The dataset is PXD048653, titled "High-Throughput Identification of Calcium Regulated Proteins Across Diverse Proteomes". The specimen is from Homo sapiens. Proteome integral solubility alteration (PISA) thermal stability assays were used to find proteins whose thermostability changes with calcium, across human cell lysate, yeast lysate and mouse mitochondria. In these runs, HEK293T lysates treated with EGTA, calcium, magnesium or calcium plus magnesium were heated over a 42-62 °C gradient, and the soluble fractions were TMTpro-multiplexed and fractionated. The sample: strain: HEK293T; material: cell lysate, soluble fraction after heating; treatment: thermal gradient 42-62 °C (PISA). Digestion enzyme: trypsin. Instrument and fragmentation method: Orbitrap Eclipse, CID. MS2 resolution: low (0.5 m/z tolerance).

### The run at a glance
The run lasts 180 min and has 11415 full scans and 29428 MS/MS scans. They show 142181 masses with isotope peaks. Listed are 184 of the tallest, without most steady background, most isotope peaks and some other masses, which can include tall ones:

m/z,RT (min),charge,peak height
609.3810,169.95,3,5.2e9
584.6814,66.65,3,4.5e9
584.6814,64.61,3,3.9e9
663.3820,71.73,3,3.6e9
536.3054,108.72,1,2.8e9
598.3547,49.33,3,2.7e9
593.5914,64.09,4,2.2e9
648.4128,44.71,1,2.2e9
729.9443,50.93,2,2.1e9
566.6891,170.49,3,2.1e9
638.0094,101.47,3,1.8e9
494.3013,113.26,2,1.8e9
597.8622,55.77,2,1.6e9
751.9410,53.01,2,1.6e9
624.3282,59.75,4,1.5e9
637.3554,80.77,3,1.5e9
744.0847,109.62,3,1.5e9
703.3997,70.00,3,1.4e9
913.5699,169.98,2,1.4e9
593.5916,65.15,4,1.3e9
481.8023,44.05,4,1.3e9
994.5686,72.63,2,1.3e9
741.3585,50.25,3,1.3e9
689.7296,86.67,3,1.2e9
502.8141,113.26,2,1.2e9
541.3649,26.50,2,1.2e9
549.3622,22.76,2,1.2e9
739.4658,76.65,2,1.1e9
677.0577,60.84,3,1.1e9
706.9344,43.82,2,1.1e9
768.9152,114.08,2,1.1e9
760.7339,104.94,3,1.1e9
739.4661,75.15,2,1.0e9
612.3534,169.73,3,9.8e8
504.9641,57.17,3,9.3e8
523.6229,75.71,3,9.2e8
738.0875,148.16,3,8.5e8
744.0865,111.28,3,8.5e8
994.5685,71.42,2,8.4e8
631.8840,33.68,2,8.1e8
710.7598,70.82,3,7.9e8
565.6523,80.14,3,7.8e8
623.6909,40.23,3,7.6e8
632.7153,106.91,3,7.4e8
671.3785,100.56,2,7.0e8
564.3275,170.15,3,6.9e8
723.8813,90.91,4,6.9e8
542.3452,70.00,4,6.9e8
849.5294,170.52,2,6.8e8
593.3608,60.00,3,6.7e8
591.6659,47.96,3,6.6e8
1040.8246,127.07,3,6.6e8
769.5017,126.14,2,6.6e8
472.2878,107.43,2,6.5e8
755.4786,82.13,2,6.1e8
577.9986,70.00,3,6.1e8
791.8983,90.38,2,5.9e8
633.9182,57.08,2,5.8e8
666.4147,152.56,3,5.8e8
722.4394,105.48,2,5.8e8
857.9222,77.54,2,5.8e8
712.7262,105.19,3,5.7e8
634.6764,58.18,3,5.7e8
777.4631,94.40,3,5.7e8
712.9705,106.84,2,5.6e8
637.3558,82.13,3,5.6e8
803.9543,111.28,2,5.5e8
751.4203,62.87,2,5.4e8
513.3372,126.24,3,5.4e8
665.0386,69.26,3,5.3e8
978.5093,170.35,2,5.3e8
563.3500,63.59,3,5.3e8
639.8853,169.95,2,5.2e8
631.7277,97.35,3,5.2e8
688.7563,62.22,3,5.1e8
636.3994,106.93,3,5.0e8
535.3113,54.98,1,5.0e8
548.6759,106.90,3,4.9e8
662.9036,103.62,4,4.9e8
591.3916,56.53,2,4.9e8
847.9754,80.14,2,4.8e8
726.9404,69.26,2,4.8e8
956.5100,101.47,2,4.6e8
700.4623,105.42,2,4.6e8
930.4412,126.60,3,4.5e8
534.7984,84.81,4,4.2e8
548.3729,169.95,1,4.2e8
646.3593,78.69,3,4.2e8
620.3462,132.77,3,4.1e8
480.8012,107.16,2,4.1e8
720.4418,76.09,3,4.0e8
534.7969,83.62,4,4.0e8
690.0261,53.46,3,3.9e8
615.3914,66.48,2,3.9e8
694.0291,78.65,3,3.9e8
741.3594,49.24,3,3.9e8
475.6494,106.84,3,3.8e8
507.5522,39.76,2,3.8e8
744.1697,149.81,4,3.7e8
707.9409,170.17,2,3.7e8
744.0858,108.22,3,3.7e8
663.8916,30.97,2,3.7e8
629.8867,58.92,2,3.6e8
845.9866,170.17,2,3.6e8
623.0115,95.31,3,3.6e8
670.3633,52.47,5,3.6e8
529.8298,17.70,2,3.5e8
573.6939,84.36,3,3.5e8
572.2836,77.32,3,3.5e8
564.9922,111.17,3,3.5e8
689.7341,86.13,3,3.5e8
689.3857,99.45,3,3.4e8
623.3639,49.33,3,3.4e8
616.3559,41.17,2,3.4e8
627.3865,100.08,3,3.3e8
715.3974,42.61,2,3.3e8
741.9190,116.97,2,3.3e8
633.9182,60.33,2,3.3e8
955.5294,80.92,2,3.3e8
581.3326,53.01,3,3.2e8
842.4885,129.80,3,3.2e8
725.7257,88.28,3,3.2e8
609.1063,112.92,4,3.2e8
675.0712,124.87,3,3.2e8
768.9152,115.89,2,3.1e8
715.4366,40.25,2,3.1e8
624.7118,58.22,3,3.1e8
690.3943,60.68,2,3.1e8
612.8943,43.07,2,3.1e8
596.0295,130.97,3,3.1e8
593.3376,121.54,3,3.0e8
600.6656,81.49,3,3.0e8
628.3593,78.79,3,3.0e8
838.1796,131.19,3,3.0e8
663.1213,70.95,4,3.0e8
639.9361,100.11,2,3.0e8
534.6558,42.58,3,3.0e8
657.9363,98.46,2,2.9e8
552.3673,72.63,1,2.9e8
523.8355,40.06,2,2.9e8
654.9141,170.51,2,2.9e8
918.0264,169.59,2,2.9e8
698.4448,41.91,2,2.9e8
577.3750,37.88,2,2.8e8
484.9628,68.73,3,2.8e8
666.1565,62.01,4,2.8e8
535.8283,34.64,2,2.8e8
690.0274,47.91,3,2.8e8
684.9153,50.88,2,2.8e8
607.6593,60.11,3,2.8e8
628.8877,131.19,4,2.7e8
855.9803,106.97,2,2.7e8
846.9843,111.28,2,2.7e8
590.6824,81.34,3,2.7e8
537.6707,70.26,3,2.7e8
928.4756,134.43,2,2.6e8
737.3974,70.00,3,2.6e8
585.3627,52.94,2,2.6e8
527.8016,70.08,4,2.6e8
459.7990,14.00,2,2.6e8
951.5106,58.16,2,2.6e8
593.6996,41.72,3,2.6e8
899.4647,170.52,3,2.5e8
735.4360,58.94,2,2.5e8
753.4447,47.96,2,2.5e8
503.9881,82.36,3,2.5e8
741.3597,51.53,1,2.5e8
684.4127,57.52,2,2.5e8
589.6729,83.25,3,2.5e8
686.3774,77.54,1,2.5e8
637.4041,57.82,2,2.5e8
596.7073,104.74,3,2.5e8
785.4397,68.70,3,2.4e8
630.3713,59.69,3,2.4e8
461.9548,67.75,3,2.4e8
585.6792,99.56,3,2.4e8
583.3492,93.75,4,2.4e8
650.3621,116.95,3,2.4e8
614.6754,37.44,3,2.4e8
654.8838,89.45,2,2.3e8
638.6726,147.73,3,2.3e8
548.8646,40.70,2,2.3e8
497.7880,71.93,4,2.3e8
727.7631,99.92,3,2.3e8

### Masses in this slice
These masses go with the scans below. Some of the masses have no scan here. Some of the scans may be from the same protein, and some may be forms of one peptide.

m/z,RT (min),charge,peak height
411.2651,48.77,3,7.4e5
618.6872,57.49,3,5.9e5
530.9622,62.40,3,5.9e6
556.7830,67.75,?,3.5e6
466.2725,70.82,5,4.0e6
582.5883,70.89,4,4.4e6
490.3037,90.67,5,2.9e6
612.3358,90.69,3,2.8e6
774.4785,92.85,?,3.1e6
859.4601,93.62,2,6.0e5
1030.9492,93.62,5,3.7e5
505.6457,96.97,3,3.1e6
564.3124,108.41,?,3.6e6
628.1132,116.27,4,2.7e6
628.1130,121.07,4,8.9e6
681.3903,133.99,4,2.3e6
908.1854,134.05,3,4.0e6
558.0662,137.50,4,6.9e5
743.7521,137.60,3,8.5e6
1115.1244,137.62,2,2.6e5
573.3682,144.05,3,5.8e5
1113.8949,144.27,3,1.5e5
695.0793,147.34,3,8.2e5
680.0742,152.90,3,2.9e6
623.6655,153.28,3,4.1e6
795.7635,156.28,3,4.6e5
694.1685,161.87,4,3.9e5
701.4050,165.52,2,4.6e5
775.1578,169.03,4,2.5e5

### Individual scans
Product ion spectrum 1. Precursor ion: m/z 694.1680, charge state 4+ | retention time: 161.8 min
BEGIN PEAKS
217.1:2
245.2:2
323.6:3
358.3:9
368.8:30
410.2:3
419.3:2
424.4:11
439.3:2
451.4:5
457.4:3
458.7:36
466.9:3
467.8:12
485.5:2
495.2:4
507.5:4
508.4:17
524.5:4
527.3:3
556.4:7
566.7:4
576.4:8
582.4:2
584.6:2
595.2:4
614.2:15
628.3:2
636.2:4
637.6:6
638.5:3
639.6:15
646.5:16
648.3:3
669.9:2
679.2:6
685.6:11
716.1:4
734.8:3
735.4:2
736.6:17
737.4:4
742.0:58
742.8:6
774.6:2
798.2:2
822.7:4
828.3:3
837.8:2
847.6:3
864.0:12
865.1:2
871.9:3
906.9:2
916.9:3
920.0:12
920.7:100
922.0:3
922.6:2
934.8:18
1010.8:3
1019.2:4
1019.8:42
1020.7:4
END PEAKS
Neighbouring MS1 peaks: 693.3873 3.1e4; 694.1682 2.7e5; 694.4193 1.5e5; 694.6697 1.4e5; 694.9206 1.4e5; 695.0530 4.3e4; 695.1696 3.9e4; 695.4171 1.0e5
First choice: (tmtpro)-LVEQYK(tmtpro)LPFLPTPMGK(tmtpro) (99%)
From: 2-hydroxyacyl-CoA lyase 1 (HACL1, Q9UJ83)
Matched peaks:
m/z 451.4: y1
m/z 508.4: y2
m/z 639.6: y3
m/z 736.6: y4
m/z 368.8: y4++
m/z 934.8: y6
m/z 467.8: y6++
m/z 524.5: y7++
m/z 774.6: b4
m/z 685.6: b6++
m/z 742.0: b7++
m/z 864.0: b9++
m/z 920.7: b10++
m/z 1019.8: b12++
m/z 646.5: b3 or y9++

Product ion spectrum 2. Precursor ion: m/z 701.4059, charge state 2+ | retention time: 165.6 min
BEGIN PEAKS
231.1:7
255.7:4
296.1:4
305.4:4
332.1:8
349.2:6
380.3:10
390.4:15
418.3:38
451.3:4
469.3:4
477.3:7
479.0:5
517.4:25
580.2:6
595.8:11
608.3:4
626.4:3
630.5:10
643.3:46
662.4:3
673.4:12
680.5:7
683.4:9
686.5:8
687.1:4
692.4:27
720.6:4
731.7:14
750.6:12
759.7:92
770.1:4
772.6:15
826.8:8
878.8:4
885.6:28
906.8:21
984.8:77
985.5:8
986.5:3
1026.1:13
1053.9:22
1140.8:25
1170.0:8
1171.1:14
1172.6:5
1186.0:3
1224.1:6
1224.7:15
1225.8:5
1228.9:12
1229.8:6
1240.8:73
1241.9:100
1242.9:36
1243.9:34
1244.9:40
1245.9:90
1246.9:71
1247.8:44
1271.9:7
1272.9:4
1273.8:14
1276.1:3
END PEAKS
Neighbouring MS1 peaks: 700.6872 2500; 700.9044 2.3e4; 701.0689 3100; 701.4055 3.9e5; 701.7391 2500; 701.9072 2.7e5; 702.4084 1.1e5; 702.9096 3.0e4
First choice: (tmtpro)-LVLEFFSSR (99%)
From: Anaphase-promoting complex subunit 1 (ANAPC1, Q9H1A4)
Matched peaks:
m/z 349.2: y3
m/z 643.3: y5
m/z 772.6: y6
m/z 885.6: y7
m/z 984.8: y8
m/z 418.3: b1
m/z 517.4: b2
m/z 630.5: b3
m/z 759.7: b4
m/z 906.8: b5
m/z 1053.9: b6
m/z 1140.8: b7
m/z 626.4: y5-NH3
m/z 390.4: a1
m/z 731.7: a4
m/z 878.8: a5
m/z 692.4: precursor-H2O++

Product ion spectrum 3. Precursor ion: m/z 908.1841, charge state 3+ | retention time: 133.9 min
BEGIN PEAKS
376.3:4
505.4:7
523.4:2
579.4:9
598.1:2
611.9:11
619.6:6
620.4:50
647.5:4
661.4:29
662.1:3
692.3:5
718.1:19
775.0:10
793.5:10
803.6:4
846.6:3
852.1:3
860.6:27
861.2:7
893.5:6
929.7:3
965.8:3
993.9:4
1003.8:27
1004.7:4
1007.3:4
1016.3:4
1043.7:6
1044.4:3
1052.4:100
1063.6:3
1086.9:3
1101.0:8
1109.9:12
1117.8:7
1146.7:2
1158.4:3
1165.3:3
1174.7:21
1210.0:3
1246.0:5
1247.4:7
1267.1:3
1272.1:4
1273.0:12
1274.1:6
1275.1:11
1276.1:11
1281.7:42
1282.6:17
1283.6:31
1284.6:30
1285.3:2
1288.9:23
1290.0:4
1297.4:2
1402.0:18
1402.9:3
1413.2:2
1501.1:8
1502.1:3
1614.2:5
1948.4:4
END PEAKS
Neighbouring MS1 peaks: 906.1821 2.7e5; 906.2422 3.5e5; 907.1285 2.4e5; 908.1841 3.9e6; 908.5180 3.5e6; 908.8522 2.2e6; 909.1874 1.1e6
First choice: (tmtpro)-AEN(deam)GK(tmtpro)LVINGNPITIFQER (98%)
From: Glyceraldehyde-3-phosphate dehydrogenase (GAPDH, P04406)
Matched peaks:
m/z 579.4: y4
m/z 793.5: y6
m/z 1003.8: y8
m/z 1117.8: y9
m/z 1288.9: y11
m/z 1402.0: y12
m/z 1501.1: y13
m/z 1614.2: y14
m/z 1052.4: y16++
m/z 376.3: b1
m/z 505.4: b2
m/z 620.4: b3
m/z 611.9: b6++
m/z 661.4: b7++
m/z 718.1: b8++
m/z 775.0: b9++
m/z 803.6: b10++
m/z 860.6: b11++
m/z 965.8: b13++
m/z 1016.3: b14++
m/z 1275.1: b18++
m/z 1165.3: y18-H2O++
m/z 1007.3: b14-H2O++
m/z 1109.9: b5 or y17++
m/z 1004.7: y8 iso1
m/z 1290.0: y11 iso1
m/z 1402.9: y12 iso1
m/z 1502.1: y13 iso1

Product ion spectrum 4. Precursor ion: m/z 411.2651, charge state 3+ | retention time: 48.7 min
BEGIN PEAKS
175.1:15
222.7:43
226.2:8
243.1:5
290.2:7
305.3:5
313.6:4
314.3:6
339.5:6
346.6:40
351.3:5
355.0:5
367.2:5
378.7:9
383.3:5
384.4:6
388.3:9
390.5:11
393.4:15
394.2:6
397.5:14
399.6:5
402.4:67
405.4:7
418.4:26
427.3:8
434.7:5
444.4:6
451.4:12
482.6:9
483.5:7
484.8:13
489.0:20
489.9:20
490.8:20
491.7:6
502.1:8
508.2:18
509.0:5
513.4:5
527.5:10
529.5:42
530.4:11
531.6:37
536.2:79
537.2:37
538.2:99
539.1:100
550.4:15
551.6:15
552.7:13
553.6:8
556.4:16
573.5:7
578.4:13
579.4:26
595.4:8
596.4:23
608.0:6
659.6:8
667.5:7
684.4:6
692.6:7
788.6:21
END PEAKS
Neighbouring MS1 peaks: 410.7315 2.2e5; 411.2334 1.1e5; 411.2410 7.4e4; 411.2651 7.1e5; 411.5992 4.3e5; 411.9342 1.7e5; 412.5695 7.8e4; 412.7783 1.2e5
First choice: (tmtpro)-LLQELRR (65%) / (tmtpro)-LIQELRR (25%) / anything else (10%)
Leucine and isoleucine cannot be told apart here.
From: Cell cycle and apoptosis regulator protein 2 (CCAR2, Q8N163) (or a close relative)
Matched peaks (best match):
m/z 175.1: y1
m/z 444.4: y3
m/z 222.7: y3++
m/z 573.5: y4
m/z 351.3: y5++
m/z 418.4: b1
m/z 531.6: b2
m/z 659.6: b3
m/z 788.6: b4
m/z 451.4: b5++
m/z 529.5: b6++
m/z 314.3: y2-NH3
m/z 390.5: a1

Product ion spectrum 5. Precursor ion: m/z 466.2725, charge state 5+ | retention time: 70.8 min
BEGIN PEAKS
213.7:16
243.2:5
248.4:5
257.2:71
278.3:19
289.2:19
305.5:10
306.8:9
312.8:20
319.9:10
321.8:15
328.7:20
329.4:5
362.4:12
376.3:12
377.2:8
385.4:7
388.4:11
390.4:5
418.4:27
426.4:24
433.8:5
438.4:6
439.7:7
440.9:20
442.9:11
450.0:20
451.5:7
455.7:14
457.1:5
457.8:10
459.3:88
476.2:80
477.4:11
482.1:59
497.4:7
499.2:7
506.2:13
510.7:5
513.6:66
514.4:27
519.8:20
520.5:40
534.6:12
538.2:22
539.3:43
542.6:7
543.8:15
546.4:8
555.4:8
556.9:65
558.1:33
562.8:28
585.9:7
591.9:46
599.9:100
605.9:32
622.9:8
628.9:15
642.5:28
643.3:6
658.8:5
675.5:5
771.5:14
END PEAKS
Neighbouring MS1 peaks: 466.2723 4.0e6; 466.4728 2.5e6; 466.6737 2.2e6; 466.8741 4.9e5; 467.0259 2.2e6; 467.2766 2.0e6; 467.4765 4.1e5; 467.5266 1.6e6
First choice: (tmtpro)-IHTLELK(tmtpro)LEESHNR (99%)
From: Cell cycle and apoptosis regulator protein 2 (CCAR2, Q8N163)
Matched peaks:
m/z 289.2: y2
m/z 426.4: y3
m/z 213.7: y3++
m/z 257.2: y4++
m/z 642.5: y5
m/z 321.8: y5++
m/z 771.5: y6
m/z 442.9: y7++
m/z 520.5: y10+++
m/z 558.1: y11+++
m/z 591.9: y12+++
m/z 418.4: b1
m/z 555.4: b2
m/z 278.3: b2++
m/z 385.4: b4++
m/z 450.0: b5++
m/z 482.1: b7+++
m/z 605.9: b10+++
m/z 390.4: a1
m/z 643.3: y5 iso1

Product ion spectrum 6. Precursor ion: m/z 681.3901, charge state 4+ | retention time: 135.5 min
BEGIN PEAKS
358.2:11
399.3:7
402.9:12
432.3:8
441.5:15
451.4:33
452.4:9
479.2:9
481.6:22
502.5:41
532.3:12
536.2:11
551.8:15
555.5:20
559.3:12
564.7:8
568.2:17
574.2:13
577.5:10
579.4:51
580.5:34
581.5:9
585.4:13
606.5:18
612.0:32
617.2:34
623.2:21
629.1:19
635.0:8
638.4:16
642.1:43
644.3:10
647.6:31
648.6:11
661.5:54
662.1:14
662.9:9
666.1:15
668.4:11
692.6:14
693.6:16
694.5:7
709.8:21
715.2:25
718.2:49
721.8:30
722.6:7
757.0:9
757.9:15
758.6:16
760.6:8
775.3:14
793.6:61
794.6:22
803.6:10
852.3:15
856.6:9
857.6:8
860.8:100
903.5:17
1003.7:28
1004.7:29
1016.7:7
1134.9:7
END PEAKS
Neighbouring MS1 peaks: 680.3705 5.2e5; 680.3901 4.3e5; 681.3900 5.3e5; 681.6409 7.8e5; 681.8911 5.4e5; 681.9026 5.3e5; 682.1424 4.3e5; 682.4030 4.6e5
The same neutral mass as scan 3, in a different charge state, but 2 min later. Recurring here: that scan's b7++, b8++, b9++, b10++, b11++, y4, y6 and y8.
First choice: (tmtpro)-AEN(deam)GK(tmtpro)LVINGNPITIFQER (95%)
From: Glyceraldehyde-3-phosphate dehydrogenase (GAPDH, P04406)
Matched peaks:
m/z 432.3: y3
m/z 579.4: y4
m/z 793.6: y6
m/z 1003.7: y8
m/z 502.5: y8++
m/z 559.3: y9++
m/z 555.5: b5++
m/z 612.0: b6++
m/z 661.5: b7++
m/z 718.2: b8++
m/z 775.3: b9++
m/z 803.6: b10++
m/z 860.8: b11++
m/z 692.6: y5 or y12-H2O++
m/z 794.6: y6 iso1

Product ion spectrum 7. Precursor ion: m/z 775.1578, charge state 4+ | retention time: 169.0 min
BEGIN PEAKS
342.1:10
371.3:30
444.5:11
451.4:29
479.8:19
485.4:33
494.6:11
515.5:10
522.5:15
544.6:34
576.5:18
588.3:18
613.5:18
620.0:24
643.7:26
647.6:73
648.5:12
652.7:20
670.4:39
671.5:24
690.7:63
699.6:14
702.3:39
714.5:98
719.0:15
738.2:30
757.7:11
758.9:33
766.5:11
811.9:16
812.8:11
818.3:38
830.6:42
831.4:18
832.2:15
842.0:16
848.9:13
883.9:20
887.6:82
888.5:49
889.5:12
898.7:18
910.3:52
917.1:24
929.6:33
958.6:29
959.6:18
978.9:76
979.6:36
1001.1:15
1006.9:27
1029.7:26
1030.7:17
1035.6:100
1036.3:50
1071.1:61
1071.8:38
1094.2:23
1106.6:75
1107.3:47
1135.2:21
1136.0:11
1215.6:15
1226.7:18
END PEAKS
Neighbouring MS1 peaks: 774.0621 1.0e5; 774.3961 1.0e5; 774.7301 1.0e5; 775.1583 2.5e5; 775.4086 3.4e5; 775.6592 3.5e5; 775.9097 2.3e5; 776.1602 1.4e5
First choice: (tmtpro)-ATVAPEDVSEVIFGHVLAAGC(cam)GQNPVR (90%)
From: Acetyl-CoA acetyltransferase, cytosolic (ACAT2, Q9BWD1)
Matched peaks:
m/z 371.3: y3
m/z 485.4: y4
m/z 613.5: y5
m/z 670.4: y6
m/z 830.6: y7
m/z 887.6: y8
m/z 444.5: y8++
m/z 958.6: y9
m/z 1029.7: y10
m/z 515.5: y10++
m/z 848.9: y16++
m/z 576.5: b3
m/z 647.6: b4
m/z 978.9: b16++
m/z 1106.6: b19++
m/z 648.5: b4 iso1
m/z 831.4: y7 iso1
m/z 888.5: y8 iso1
m/z 959.6: y9 iso1
m/z 1030.7: y10 iso1

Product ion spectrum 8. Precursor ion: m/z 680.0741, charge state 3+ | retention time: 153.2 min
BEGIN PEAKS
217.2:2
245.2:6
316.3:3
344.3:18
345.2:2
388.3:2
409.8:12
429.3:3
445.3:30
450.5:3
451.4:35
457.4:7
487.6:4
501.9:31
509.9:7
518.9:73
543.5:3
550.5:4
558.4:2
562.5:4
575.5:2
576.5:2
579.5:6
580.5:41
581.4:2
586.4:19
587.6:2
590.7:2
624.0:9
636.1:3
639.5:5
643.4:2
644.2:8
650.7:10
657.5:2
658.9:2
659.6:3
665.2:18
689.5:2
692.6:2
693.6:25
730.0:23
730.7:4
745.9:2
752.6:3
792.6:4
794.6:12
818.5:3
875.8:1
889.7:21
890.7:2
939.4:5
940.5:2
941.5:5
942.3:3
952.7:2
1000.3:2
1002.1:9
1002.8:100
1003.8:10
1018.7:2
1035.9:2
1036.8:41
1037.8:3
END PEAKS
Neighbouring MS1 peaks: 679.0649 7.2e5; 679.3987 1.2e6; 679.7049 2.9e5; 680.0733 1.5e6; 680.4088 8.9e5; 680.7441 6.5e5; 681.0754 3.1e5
First choice: (tmtpro)-PSSIEAIPFVIEK(tmtpro) (99%)
From: 2-hydroxyacyl-CoA lyase 1 (HACL1, Q9UJ83)
Matched peaks:
m/z 451.4: y1
m/z 580.5: y2
m/z 693.6: y3
m/z 792.6: y4
m/z 1036.8: y6
m/z 518.9: y6++
m/z 689.5: b4
m/z 818.5: b5
m/z 409.8: b5++
m/z 889.7: b6
m/z 445.3: b6++
m/z 1002.8: b7
m/z 501.9: b7++
m/z 550.5: b8++
m/z 624.0: b9++
m/z 730.0: b11++
m/z 794.6: b12++
m/z 562.5: y2-H2O
m/z 1018.7: y6-H2O
m/z 581.4: y2 iso1
m/z 890.7: b6 iso1
m/z 1003.8: b7 iso1
m/z 1037.8: y6 iso1

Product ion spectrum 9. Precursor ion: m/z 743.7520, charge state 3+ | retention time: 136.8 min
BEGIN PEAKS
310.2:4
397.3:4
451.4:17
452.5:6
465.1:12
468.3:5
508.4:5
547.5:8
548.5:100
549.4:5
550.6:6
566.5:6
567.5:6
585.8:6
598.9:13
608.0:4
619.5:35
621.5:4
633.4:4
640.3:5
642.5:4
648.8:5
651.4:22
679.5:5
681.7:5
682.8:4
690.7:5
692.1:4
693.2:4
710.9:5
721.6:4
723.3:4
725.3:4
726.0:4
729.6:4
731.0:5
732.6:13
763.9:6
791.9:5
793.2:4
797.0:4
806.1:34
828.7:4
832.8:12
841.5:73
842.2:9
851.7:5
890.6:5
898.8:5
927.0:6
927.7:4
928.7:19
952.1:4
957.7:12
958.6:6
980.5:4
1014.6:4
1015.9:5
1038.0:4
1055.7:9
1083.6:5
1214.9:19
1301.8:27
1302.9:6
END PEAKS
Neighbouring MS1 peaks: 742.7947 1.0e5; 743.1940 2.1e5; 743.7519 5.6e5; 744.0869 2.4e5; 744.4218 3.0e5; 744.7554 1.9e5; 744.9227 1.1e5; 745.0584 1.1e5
First choice: (tmtpro)-NFDFEGSLSPVIAPK(tmtpro) (99%)
From: Anaphase-promoting complex subunit 1 (ANAPC1, Q9H1A4)
Matched peaks:
m/z 451.4: y1
m/z 548.5: y2
m/z 619.5: y3
m/z 732.6: y4
m/z 928.7: y6
m/z 465.1: y6++
m/z 566.5: b2
m/z 957.7: b5
m/z 1014.6: b6
m/z 1214.9: b8
m/z 1301.8: b9
m/z 651.4: b9++
m/z 806.1: b12++
m/z 841.5: b13++
m/z 1083.6: b7-H2O
m/z 598.9: b8-H2O++
m/z 832.8: y13++ or b13-H2O++
m/z 452.5: y1 iso1
m/z 958.6: b5 iso1
m/z 1302.9: b9 iso1

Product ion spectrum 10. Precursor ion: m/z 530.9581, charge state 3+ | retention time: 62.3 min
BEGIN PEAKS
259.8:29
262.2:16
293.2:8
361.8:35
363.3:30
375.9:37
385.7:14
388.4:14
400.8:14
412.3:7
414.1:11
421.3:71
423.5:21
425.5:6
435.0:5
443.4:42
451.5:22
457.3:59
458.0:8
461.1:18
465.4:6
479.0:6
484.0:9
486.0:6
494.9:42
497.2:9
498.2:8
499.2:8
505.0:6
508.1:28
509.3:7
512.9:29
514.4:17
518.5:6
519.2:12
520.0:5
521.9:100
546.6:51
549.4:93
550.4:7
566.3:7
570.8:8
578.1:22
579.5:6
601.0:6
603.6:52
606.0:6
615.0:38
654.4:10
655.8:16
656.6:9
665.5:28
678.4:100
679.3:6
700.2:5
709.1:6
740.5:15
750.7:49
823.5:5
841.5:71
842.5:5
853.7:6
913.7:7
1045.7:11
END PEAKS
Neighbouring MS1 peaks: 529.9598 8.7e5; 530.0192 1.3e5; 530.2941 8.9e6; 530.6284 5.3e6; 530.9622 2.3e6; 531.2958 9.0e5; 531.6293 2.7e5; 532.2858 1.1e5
First choice: K(tmtpro)LGFYEWTSR (95%)
From: Alpha-galactosidase A (GLA, P06280)
Matched peaks:
m/z 262.2: y2
m/z 363.3: y3
m/z 549.4: y4
m/z 678.4: y5
m/z 841.5: y6
m/z 421.3: y6++
m/z 494.9: y7++
m/z 1045.7: y8
m/z 546.6: b2
m/z 603.6: b3
m/z 750.7: b4
m/z 375.9: b4++
m/z 913.7: b5
m/z 457.3: b5++
m/z 521.9: b6++
m/z 615.0: b7++
m/z 665.5: b8++
m/z 709.1: b9++
m/z 823.5: y6-H2O
m/z 412.3: y6-H2O++
m/z 514.4: y8-H2O++
m/z 512.9: b6-H2O++
m/z 606.0: b7-H2O++
m/z 518.5: a2
m/z 550.4: y4 iso1
m/z 679.3: y5 iso1
m/z 842.5: y6 iso1

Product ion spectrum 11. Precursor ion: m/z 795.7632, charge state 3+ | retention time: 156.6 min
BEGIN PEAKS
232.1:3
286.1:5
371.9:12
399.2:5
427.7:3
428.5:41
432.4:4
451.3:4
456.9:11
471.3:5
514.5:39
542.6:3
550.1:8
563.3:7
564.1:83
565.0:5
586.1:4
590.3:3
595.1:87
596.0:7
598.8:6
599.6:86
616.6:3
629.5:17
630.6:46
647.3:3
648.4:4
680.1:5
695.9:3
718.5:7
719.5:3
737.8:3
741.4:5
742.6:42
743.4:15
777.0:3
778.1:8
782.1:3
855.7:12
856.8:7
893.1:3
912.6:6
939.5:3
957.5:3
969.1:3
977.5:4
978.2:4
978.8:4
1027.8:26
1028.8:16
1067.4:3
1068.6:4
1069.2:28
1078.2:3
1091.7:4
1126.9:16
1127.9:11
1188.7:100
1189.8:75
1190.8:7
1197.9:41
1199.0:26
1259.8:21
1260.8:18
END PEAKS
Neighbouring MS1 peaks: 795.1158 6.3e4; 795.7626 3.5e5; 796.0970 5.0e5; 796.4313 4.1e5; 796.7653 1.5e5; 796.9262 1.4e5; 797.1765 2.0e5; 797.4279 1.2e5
First choice: (tmtpro)-PGGLLLGDVAPN(-nh3)FEANTTVGR (60%) / (tmtpro)-PGGLLLGDVAPNFEAN(-nh3)TTVGR (5%) / anything else (35%)
The doubt is over which residue is modified.
From: Peroxiredoxin-6 (PRDX6, P30041), if the peptide is right
Matched peaks (best match):
m/z 432.4: y4
m/z 718.5: y7
m/z 1091.7: y10
m/z 1188.7: y11
m/z 595.1: y11++
m/z 1259.8: y12
m/z 630.6: y12++
m/z 680.1: y13++
m/z 737.8: y14++
m/z 742.6: b5
m/z 371.9: b5++
m/z 855.7: b6
m/z 428.5: b6++
m/z 456.9: b7++
m/z 1027.8: b8
m/z 514.5: b8++
m/z 1126.9: b9
m/z 564.1: b9++
m/z 1197.9: b10
m/z 599.6: b10++
m/z 629.5: b4 or y6-H2O
m/z 719.5: y7 iso1
m/z 743.4: b5 iso1
m/z 856.8: b6 iso1
m/z 1028.8: b8 iso1
m/z 1127.9: b9 iso1
m/z 1189.8: y11 iso1
m/z 1199.0: b10 iso1
m/z 1260.8: y12 iso1

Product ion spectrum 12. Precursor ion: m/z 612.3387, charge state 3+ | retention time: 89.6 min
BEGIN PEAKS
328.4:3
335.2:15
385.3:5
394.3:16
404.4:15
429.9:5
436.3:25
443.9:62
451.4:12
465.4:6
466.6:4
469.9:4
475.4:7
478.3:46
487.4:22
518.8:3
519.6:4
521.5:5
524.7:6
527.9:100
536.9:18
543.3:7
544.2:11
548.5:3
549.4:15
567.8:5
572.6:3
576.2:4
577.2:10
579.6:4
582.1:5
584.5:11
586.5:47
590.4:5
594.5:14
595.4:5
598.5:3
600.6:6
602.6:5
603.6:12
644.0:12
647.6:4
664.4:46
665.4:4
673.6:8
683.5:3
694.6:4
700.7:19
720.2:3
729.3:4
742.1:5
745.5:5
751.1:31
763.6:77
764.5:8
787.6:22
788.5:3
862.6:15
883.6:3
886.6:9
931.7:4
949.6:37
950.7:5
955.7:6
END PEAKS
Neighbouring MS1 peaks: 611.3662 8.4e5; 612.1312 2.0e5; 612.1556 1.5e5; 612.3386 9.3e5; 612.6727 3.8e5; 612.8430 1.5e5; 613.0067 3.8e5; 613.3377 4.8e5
First choice: (tmtpro)-VPTANVSVVDLTC(cam)R (99%)
From: Glyceraldehyde-3-phosphate dehydrogenase (GAPDH, P04406)
Matched peaks:
m/z 335.2: y2
m/z 436.3: y3
m/z 549.4: y4
m/z 664.4: y5
m/z 763.6: y6
m/z 862.6: y7
m/z 949.6: y8
m/z 475.4: y8++
m/z 582.1: y10++
m/z 404.4: b1
m/z 602.6: b3
m/z 673.6: b4
m/z 787.6: b5
m/z 394.3: b5++
m/z 886.6: b6
m/z 443.9: b6++
m/z 487.4: b7++
m/z 536.9: b8++
m/z 586.5: b9++
m/z 644.0: b10++
m/z 700.7: b11++
m/z 751.1: b12++
m/z 745.5: y6-H2O
m/z 584.5: b3-H2O
m/z 955.7: b7-H2O
m/z 478.3: b7-H2O++
m/z 527.9: b8-H2O++
m/z 665.4: y5 iso1
m/z 764.5: y6 iso1
m/z 788.5: b5 iso1
m/z 950.7: y8 iso1

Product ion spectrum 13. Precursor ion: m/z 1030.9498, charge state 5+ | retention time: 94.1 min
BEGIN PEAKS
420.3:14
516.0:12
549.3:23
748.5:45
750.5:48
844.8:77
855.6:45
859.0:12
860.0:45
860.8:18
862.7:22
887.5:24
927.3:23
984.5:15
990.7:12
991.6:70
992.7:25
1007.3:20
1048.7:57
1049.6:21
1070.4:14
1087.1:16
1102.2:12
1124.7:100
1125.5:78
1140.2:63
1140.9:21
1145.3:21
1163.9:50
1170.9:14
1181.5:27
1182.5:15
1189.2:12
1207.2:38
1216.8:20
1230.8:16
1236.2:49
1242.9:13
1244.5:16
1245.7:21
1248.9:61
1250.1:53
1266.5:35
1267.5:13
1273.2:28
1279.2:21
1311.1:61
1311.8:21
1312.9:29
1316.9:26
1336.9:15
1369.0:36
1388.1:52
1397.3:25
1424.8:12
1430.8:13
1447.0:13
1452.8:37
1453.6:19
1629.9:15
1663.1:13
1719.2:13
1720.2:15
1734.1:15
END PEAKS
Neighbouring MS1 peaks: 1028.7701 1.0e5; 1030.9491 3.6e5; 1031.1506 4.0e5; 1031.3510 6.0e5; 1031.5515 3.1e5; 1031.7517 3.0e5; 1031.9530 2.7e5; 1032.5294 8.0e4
First choice: (tmtpro)-DEAQNEGPATESEAPLK(tmtpro)EDGLLPK(tmtpro)PLSSGGEEEEK(tmtpro)PR (99%)
From: Cell cycle and apoptosis regulator protein 2 (CCAR2, Q8N163)
Matched peaks:
m/z 1719.2: y13
m/z 860.0: y13++
m/z 1124.7: y15++
m/z 1181.5: y16++
m/z 1266.5: y18++
m/z 844.8: y18+++
m/z 1070.4: y21+++
m/z 1140.2: y23+++
m/z 1163.9: y24+++
m/z 1207.2: y25+++
m/z 1279.2: y27+++
m/z 1430.8: y32+++
m/z 420.3: b1
m/z 549.3: b2
m/z 748.5: b4
m/z 862.7: b5
m/z 991.6: b6
m/z 1048.7: b7
m/z 1216.8: b9
m/z 1734.1: b14
m/z 1311.1: b19++
m/z 1397.3: b32+++
m/z 1244.5: b18-H2O++ or b27+++
m/z 992.7: b6 iso1
m/z 1049.6: b7 iso1
m/z 1720.2: y13 iso1

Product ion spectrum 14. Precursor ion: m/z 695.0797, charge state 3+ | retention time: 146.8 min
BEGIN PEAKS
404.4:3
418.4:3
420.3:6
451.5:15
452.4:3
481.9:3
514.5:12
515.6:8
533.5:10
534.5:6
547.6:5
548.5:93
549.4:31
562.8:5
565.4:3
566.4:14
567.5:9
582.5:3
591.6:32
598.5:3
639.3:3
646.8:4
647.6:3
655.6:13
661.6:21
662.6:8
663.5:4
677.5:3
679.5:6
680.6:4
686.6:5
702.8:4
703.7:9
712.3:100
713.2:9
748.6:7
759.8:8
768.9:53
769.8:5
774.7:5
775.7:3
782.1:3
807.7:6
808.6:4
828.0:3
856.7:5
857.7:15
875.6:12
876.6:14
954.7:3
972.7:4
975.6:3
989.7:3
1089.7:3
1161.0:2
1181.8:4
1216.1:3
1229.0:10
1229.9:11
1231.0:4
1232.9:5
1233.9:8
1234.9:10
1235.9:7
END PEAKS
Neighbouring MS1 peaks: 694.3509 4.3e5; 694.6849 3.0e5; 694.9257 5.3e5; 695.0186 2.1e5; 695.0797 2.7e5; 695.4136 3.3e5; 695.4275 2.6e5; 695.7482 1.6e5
First choice: (tmtpro)-NM(ox)LQFNLQILPK(tmtpro) (99%)
From: Eukaryotic translation initiation factor 3 subunit D (EIF3D, O15371)
Matched peaks:
m/z 451.5: y1
m/z 548.5: y2
m/z 661.6: y3
m/z 774.7: y4
m/z 566.4: b2
m/z 679.5: b3
m/z 807.7: b4
m/z 954.7: b5
m/z 1181.8: b7
m/z 591.6: b7++
m/z 655.6: b8++
m/z 712.3: b9++
m/z 768.9: b10++
m/z 452.4: y1 iso1
m/z 549.4: y2 iso1
m/z 662.6: y3 iso1
m/z 775.7: y4 iso1

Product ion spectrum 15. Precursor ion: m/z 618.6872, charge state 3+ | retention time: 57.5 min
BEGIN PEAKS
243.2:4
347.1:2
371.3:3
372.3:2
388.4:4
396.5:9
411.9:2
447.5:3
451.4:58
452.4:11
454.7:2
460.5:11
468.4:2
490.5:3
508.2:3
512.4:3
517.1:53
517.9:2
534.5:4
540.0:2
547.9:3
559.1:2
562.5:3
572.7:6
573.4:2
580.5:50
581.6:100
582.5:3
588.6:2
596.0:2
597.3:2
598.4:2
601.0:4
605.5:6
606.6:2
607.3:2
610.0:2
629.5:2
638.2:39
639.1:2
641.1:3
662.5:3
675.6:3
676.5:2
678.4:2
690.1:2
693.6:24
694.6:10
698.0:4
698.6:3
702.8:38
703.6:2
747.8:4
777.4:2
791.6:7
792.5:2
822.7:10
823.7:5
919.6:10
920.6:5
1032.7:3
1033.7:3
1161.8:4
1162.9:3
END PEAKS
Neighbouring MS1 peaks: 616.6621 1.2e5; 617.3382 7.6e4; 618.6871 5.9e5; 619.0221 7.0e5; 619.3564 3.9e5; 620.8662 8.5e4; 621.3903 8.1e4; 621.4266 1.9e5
First choice: (tmtpro)-AASAGEQLELEK(tmtpro) (99%)
From: Serologically defined colon cancer antigen 8 (SDCCAG8, Q86SQ7)
Matched peaks:
m/z 451.4: y1
m/z 580.5: y2
m/z 693.6: y3
m/z 822.7: y4
m/z 468.4: y5++
m/z 447.5: b2
m/z 534.5: b3
m/z 605.5: b4
m/z 662.5: b5
m/z 791.6: b6
m/z 396.5: b6++
m/z 919.6: b7
m/z 460.5: b7++
m/z 1032.7: b8
m/z 517.1: b8++
m/z 1161.8: b9
m/z 581.6: b9++
m/z 638.2: b10++
m/z 702.8: b11++
m/z 562.5: y2-H2O
m/z 675.6: y3-H2O
m/z 452.4: y1 iso1
m/z 606.6: b4 iso1
m/z 694.6: y3 iso1
m/z 792.5: b6 iso1
m/z 823.7: y4 iso1
m/z 920.6: b7 iso1
m/z 1033.7: b8 iso1
m/z 1162.9: b9 iso1

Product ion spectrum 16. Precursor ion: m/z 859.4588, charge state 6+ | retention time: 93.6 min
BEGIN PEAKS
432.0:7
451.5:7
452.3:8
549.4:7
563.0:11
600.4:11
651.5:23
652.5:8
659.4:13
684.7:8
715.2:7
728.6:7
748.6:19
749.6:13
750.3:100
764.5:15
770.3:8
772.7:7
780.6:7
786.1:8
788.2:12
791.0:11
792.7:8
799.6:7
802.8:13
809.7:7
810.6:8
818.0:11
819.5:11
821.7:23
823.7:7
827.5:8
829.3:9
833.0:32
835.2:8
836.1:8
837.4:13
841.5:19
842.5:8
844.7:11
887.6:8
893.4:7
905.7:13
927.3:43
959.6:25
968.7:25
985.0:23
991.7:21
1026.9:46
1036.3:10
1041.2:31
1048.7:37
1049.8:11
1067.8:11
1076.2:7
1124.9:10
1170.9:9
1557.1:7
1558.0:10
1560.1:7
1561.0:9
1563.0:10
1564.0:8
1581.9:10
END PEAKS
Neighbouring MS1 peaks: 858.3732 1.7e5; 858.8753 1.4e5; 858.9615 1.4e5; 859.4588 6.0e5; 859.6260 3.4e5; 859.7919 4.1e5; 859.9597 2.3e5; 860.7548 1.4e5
First choice: (tmtpro)-DEAQNEGPATESEAPLK(tmtpro)EDGLLPK(tmtpro)PLSSGGEEEEK(tmtpro)PR selected as M+1 (60%) / anything else (40%)
From: Cell cycle and apoptosis regulator protein 2 (CCAR2, Q8N163), if the peptide is right
Matched peaks:
m/z 1076.2: y14++
m/z 1124.9: y15++
m/z 549.4: b2
m/z 748.6: b4
m/z 432.0: b5++
m/z 991.7: b6
m/z 1048.7: b7
m/z 844.7: y18+++ or b5-H2O
m/z 1049.8: b7 iso1

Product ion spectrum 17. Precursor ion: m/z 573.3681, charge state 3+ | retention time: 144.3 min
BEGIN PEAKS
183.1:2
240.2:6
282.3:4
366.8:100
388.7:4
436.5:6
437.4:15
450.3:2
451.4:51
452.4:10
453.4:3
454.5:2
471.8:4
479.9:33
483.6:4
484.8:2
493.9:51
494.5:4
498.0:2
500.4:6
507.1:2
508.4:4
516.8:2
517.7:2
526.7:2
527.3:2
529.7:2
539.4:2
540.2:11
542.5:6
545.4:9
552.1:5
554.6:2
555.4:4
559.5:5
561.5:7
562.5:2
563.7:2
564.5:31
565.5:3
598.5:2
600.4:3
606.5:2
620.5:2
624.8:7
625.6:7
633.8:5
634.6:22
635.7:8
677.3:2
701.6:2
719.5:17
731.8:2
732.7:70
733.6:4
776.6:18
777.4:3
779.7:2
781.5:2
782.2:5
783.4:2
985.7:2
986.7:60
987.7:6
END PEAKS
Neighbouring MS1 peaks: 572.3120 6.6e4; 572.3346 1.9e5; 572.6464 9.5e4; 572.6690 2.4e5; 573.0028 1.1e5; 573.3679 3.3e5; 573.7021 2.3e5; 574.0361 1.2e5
First choice: (tmtpro)-IMGIGPIPAIK(tmtpro) (99%)
From: Acetyl-CoA acetyltransferase, cytosolic (ACAT2, Q9BWD1)
Matched peaks:
m/z 451.4: y1
m/z 564.5: y2
m/z 732.7: y4
m/z 366.8: y4++
m/z 500.4: y7++
m/z 606.5: b3
m/z 719.5: b4
m/z 776.6: b5
m/z 437.4: b6++
m/z 986.7: b7
m/z 493.9: b7++
m/z 542.5: b8++
m/z 634.6: b10++
m/z 452.4: y1 iso1
m/z 565.5: y2 iso1
m/z 733.6: y4 iso1
m/z 987.7: b7 iso1

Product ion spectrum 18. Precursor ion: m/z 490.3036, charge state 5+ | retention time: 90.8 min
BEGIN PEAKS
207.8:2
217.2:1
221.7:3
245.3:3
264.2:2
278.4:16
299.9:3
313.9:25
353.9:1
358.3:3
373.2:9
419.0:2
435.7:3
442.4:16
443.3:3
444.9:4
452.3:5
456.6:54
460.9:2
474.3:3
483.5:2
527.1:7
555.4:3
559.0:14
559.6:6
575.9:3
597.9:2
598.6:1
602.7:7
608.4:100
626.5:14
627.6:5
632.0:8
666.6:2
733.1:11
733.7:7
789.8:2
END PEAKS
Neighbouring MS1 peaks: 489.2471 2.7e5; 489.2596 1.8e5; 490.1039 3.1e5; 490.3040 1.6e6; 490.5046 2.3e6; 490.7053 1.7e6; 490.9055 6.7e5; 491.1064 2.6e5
First choice: (tmtpro)-HLAPFLPNHPVISLK(tmtpro)R (99%)
From: Glycine dehydrogenase (decarboxylating), mitochondrial (GLDC, P23378)
Matched peaks:
m/z 559.0: y7++
m/z 456.6: y9+++
m/z 733.1: y10++
m/z 632.0: y14+++
m/z 442.4: b1
m/z 221.7: b1++
m/z 555.4: b2
m/z 278.4: b2++
m/z 626.5: b3
m/z 313.9: b3++
m/z 608.4: y13+++ or b3-H2O
m/z 443.3: b1 iso1

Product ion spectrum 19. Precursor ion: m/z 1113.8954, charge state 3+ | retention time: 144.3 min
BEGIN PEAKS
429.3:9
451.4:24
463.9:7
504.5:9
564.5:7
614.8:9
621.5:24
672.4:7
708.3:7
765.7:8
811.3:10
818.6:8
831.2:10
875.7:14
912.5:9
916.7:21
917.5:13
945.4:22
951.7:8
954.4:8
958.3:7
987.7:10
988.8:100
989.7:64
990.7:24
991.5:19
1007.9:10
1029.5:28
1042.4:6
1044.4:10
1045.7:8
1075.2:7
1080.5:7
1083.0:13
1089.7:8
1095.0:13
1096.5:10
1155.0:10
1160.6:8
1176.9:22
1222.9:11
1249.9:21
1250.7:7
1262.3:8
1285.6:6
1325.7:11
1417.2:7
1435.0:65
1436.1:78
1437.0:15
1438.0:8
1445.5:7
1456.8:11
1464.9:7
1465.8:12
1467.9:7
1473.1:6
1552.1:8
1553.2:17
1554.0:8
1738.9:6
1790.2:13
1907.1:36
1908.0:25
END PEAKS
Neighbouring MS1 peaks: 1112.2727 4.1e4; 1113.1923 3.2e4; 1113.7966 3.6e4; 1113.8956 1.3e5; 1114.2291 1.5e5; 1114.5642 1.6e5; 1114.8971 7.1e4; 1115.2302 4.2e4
First choice: (tmtpro)-QASVGAGIPYSVPAWSC(cam)QM(ox)IC(triox)GSGLK(tmtpro) (90%)
From: Acetyl-CoA acetyltransferase, cytosolic (ACAT2, Q9BWD1)
Matched peaks:
m/z 451.4: y1
m/z 564.5: y2
m/z 621.5: y3
m/z 765.7: y5
m/z 916.7: y6
m/z 1029.5: y7
m/z 1464.9: y10
m/z 1552.1: y11
m/z 1325.7: y22++
m/z 504.5: b2
m/z 818.6: b6
m/z 875.7: b7
m/z 988.8: b8
m/z 1435.0: b12
m/z 1083.0: b18++
m/z 672.4: b4-H2O
m/z 1436.1: b25-H2O++
m/z 1176.9: y18++ or y8
m/z 917.5: y6 iso1
m/z 989.7: b8 iso1

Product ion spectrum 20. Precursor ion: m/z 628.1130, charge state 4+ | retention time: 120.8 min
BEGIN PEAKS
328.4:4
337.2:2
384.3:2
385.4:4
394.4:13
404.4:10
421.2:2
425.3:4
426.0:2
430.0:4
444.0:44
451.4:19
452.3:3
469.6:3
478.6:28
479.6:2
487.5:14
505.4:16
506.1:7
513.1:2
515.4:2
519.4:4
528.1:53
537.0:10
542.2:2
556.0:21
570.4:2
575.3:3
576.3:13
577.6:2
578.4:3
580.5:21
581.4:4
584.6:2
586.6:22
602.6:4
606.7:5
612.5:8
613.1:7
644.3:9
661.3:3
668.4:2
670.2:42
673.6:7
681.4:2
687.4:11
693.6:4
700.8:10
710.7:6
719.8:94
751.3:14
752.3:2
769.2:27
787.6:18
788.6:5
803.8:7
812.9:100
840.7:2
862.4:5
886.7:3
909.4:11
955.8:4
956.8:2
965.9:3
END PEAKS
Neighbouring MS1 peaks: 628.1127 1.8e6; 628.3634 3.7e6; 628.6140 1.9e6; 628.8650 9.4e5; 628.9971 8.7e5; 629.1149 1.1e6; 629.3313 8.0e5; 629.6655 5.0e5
Compared with scan 12, this peptide measures about 674.43 Da heavier. Shared peaks include that scan's b6, b6++, b7++, b8++, b9++, b10++, b11++ and b12++. Moved by the same mass, divided by the ion's charge: scan 12's y8++ to 812.9 (y11++ here).
First choice: (tmtpro)-VPTANVSVVDLTC(cam)RLEK(tmtpro) (99%)
From: Glyceraldehyde-3-phosphate dehydrogenase (GAPDH, P04406)
Matched peaks:
m/z 451.4: y1
m/z 580.5: y2
m/z 693.6: y3
m/z 505.4: y5++
m/z 556.0: y6++
m/z 670.2: y8++
m/z 719.8: y9++
m/z 769.2: y10++
m/z 812.9: y11++
m/z 404.4: b1
m/z 602.6: b3
m/z 673.6: b4
m/z 787.6: b5
m/z 394.4: b5++
m/z 886.7: b6
m/z 444.0: b6++
m/z 487.5: b7++
m/z 537.0: b8++
m/z 586.6: b9++
m/z 644.3: b10++
m/z 700.8: b11++
m/z 751.3: b12++
m/z 909.4: b14++
m/z 528.1: b8-H2O++
m/z 452.3: y1 iso1
m/z 581.4: y2 iso1
m/z 788.6: b5 iso1

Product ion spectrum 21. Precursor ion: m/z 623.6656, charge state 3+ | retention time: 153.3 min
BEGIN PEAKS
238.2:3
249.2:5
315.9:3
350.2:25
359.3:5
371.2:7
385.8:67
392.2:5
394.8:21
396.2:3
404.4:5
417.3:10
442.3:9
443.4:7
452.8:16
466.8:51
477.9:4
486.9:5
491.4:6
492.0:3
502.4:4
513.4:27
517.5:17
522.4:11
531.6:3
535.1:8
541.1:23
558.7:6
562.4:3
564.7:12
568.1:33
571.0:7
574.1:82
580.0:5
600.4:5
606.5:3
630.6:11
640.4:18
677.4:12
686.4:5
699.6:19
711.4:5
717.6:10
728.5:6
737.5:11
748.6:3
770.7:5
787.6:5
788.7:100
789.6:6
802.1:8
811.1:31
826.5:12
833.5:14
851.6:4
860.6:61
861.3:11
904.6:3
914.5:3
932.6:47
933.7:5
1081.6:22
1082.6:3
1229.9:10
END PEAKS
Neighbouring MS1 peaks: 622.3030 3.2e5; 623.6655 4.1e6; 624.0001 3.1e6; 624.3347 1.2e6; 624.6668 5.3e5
First choice: (tmtpro)-VIISAPSADAPM(ox)FVM (99%)
From: Glyceraldehyde-3-phosphate dehydrogenase (GAPDH, P04406)
Matched peaks:
m/z 249.2: y2
m/z 396.2: y3
m/z 640.4: y5
m/z 711.4: y6
m/z 826.5: y7
m/z 1081.6: y10
m/z 404.4: b1
m/z 517.5: b2
m/z 630.6: b3
m/z 717.6: b4
m/z 788.7: b5
m/z 486.9: b7++
m/z 522.4: b8++
m/z 580.0: b9++
m/z 1229.9: b10
m/z 737.5: b12++
m/z 811.1: b13++
m/z 860.6: b14++
m/z 699.6: b4-H2O
m/z 770.7: b5-H2O
m/z 477.9: b7-H2O++
m/z 513.4: b8-H2O++
m/z 571.0: b9-H2O++
m/z 606.5: b10-H2O++
m/z 728.5: b12-H2O++
m/z 802.1: b13-H2O++
m/z 851.6: b14-H2O++
m/z 789.6: b5 iso1
m/z 1082.6: y10 iso1

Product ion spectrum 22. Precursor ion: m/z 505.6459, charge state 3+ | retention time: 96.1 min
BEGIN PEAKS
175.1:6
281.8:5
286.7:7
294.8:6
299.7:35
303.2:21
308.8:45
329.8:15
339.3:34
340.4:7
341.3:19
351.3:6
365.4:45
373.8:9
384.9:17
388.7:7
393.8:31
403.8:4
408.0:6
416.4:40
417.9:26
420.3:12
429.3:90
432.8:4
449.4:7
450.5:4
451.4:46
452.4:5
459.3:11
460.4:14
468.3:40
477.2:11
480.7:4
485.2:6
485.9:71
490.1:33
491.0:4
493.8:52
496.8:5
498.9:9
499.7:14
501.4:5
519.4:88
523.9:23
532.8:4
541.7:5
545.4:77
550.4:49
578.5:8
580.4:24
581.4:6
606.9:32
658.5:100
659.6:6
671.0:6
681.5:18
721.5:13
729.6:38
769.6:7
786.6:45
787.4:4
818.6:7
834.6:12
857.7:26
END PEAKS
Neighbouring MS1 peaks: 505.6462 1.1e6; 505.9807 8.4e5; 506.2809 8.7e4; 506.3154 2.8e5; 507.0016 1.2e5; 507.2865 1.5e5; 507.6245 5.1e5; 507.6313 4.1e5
First choice: (tmtpro)-LTPLQLEIQR (99%)
From: Cell cycle and apoptosis regulator protein 2 (CCAR2, Q8N163)
Matched peaks:
m/z 175.1: y1
m/z 303.2: y2
m/z 416.4: y3
m/z 545.4: y4
m/z 658.5: y5
m/z 329.8: y5++
m/z 786.6: y6
m/z 393.8: y6++
m/z 498.9: y8++
m/z 519.4: b2
m/z 729.6: b4
m/z 857.7: b5
m/z 429.3: b5++
m/z 485.9: b6++
m/z 550.4: b7++
m/z 606.9: b8++
m/z 671.0: b9++
m/z 384.9: y6-H2O++
m/z 501.4: b2-H2O
m/z 420.3: b5-H2O++
m/z 499.7: precursor-H2O+++
m/z 659.6: y5 iso1
m/z 787.4: y6 iso1

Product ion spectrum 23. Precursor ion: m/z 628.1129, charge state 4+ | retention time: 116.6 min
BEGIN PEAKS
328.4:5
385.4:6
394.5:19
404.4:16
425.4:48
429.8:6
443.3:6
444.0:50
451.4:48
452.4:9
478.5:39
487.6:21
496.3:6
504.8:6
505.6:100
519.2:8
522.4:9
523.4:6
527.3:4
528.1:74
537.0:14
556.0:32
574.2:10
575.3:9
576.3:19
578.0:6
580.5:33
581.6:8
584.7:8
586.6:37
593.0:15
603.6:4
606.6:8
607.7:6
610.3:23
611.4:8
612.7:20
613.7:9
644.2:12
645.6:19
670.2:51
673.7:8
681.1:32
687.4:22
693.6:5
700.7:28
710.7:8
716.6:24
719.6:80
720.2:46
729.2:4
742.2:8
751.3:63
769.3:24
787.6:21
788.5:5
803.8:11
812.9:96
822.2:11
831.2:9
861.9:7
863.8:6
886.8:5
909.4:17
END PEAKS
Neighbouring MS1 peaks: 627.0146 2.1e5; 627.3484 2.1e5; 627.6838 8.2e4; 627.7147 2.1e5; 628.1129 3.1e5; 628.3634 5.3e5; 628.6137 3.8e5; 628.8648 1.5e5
Same precursor as scan 20, but 4 min earlier. The peaks in common include that scan's y1, y2, y3, y5++, y6++, y8++, y9++ and y11++.
First choice: (tmtpro)-VPTANVSVVDLTC(cam)RLEK(tmtpro) (99%)
From: Glyceraldehyde-3-phosphate dehydrogenase (GAPDH, P04406)
Matched peaks:
m/z 451.4: y1
m/z 580.5: y2
m/z 693.6: y3
m/z 425.4: y4++
m/z 505.6: y5++
m/z 556.0: y6++
m/z 612.7: y7++
m/z 670.2: y8++
m/z 719.6: y9++
m/z 812.9: y11++
m/z 404.4: b1
m/z 673.7: b4
m/z 787.6: b5
m/z 886.8: b6
m/z 537.0: b8++
m/z 586.6: b9++
m/z 644.2: b10++
m/z 700.7: b11++
m/z 751.3: b12++
m/z 831.2: b13++
m/z 909.4: b14++
m/z 528.1: b8-H2O++
m/z 822.2: b13-H2O++
m/z 452.4: y1 iso1
m/z 581.6: y2 iso1
m/z 788.5: b5 iso1

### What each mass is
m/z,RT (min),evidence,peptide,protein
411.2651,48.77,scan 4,(tmtpro)-LLQELRR (I or L uncertain),CCAR2 (or a close relative)
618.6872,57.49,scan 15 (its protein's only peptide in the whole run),(tmtpro)-AASAGEQLELEK(tmtpro),SDCCAG8 (rests on one peptide)
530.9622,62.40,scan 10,K(tmtpro)LGFYEWTSR,GLA
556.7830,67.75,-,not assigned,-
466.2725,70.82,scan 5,(tmtpro)-IHTLELK(tmtpro)LEESHNR,CCAR2
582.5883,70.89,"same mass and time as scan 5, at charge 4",(tmtpro)-IHTLELK(tmtpro)LEESHNR,CCAR2
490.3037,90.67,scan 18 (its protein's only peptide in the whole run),(tmtpro)-HLAPFLPNHPVISLK(tmtpro)R,GLDC (rests on one peptide)
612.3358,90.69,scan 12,(tmtpro)-VPTANVSVVDLTC(cam)R,GAPDH
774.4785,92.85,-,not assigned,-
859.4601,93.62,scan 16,(tmtpro)-DEAQNEGPATESEAPLK(tmtpro)EDGLLPK(tmtpro)PLSSGGEEEEK(tmtpro)PR selected as M+1 (uncertain),"CCAR2, if the peptide is right"
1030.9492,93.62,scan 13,(tmtpro)-DEAQNEGPATESEAPLK(tmtpro)EDGLLPK(tmtpro)PLSSGGEEEEK(tmtpro)PR,CCAR2
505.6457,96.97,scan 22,(tmtpro)-LTPLQLEIQR,CCAR2
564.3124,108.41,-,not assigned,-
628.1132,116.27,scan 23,(tmtpro)-VPTANVSVVDLTC(cam)RLEK(tmtpro),GAPDH
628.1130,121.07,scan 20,(tmtpro)-VPTANVSVVDLTC(cam)RLEK(tmtpro),GAPDH
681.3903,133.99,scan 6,(tmtpro)-AEN(deam)GK(tmtpro)LVINGNPITIFQER,GAPDH
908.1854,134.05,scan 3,(tmtpro)-AEN(deam)GK(tmtpro)LVINGNPITIFQER,GAPDH
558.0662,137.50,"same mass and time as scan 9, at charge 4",(tmtpro)-NFDFEGSLSPVIAPK(tmtpro),ANAPC1
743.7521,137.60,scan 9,(tmtpro)-NFDFEGSLSPVIAPK(tmtpro),ANAPC1
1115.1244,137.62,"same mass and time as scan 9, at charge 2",(tmtpro)-NFDFEGSLSPVIAPK(tmtpro),ANAPC1
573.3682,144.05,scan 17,(tmtpro)-IMGIGPIPAIK(tmtpro),ACAT2
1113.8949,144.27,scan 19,(tmtpro)-QASVGAGIPYSVPAWSC(cam)QM(ox)IC(triox)GSGLK(tmtpro),ACAT2
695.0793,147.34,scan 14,(tmtpro)-NM(ox)LQFNLQILPK(tmtpro),EIF3D
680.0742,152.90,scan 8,(tmtpro)-PSSIEAIPFVIEK(tmtpro),HACL1
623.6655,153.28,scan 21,(tmtpro)-VIISAPSADAPM(ox)FVM,GAPDH
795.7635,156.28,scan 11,(tmtpro)-PGGLLLGDVAPN(-nh3)FEANTTVGR (uncertain),"PRDX6, if the peptide is right"
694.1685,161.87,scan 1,(tmtpro)-LVEQYK(tmtpro)LPFLPTPMGK(tmtpro),HACL1
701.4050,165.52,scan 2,(tmtpro)-LVLEFFSSR,ANAPC1
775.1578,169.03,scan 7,(tmtpro)-ATVAPEDVSEVIFGHVLAAGC(cam)GQNPVR,ACAT2

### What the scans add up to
- Scans 1 and 8: 2 peptides of 2-hydroxyacyl-CoA lyase 1 (HACL1, Q9UJ83). These scans cover residues 141-153 and 236-251 of its 578 residues.
- Scans 2 and 9: 2 peptides of Anaphase-promoting complex subunit 1 (ANAPC1, Q9H1A4). These scans cover residues 680-694 and 1816-1824 of its 1944 residues.
- Scans 3, 6, 12, 20, 21 and 23: 4 peptides of Glyceraldehyde-3-phosphate dehydrogenase (GAPDH, P04406). These scans cover residues 62-80, 119-133 and 235-251 of its 335 residues.
- Scans 4, 5, 13 and 22: 4 peptides of Cell cycle and apoptosis regulator protein 2 (CCAR2, Q8N163). These scans cover residues 600-636, 833-846, 888-894 and 896-905 of its 923 residues. 1 of the peptides could also come from a close relative. Scan 16 may belong here too.
- Scans 7, 17 and 19: 3 peptides of Acetyl-CoA acetyltransferase, cytosolic (ACAT2, Q9BWD1). These scans cover residues 45-97 and 292-302 of its 397 residues.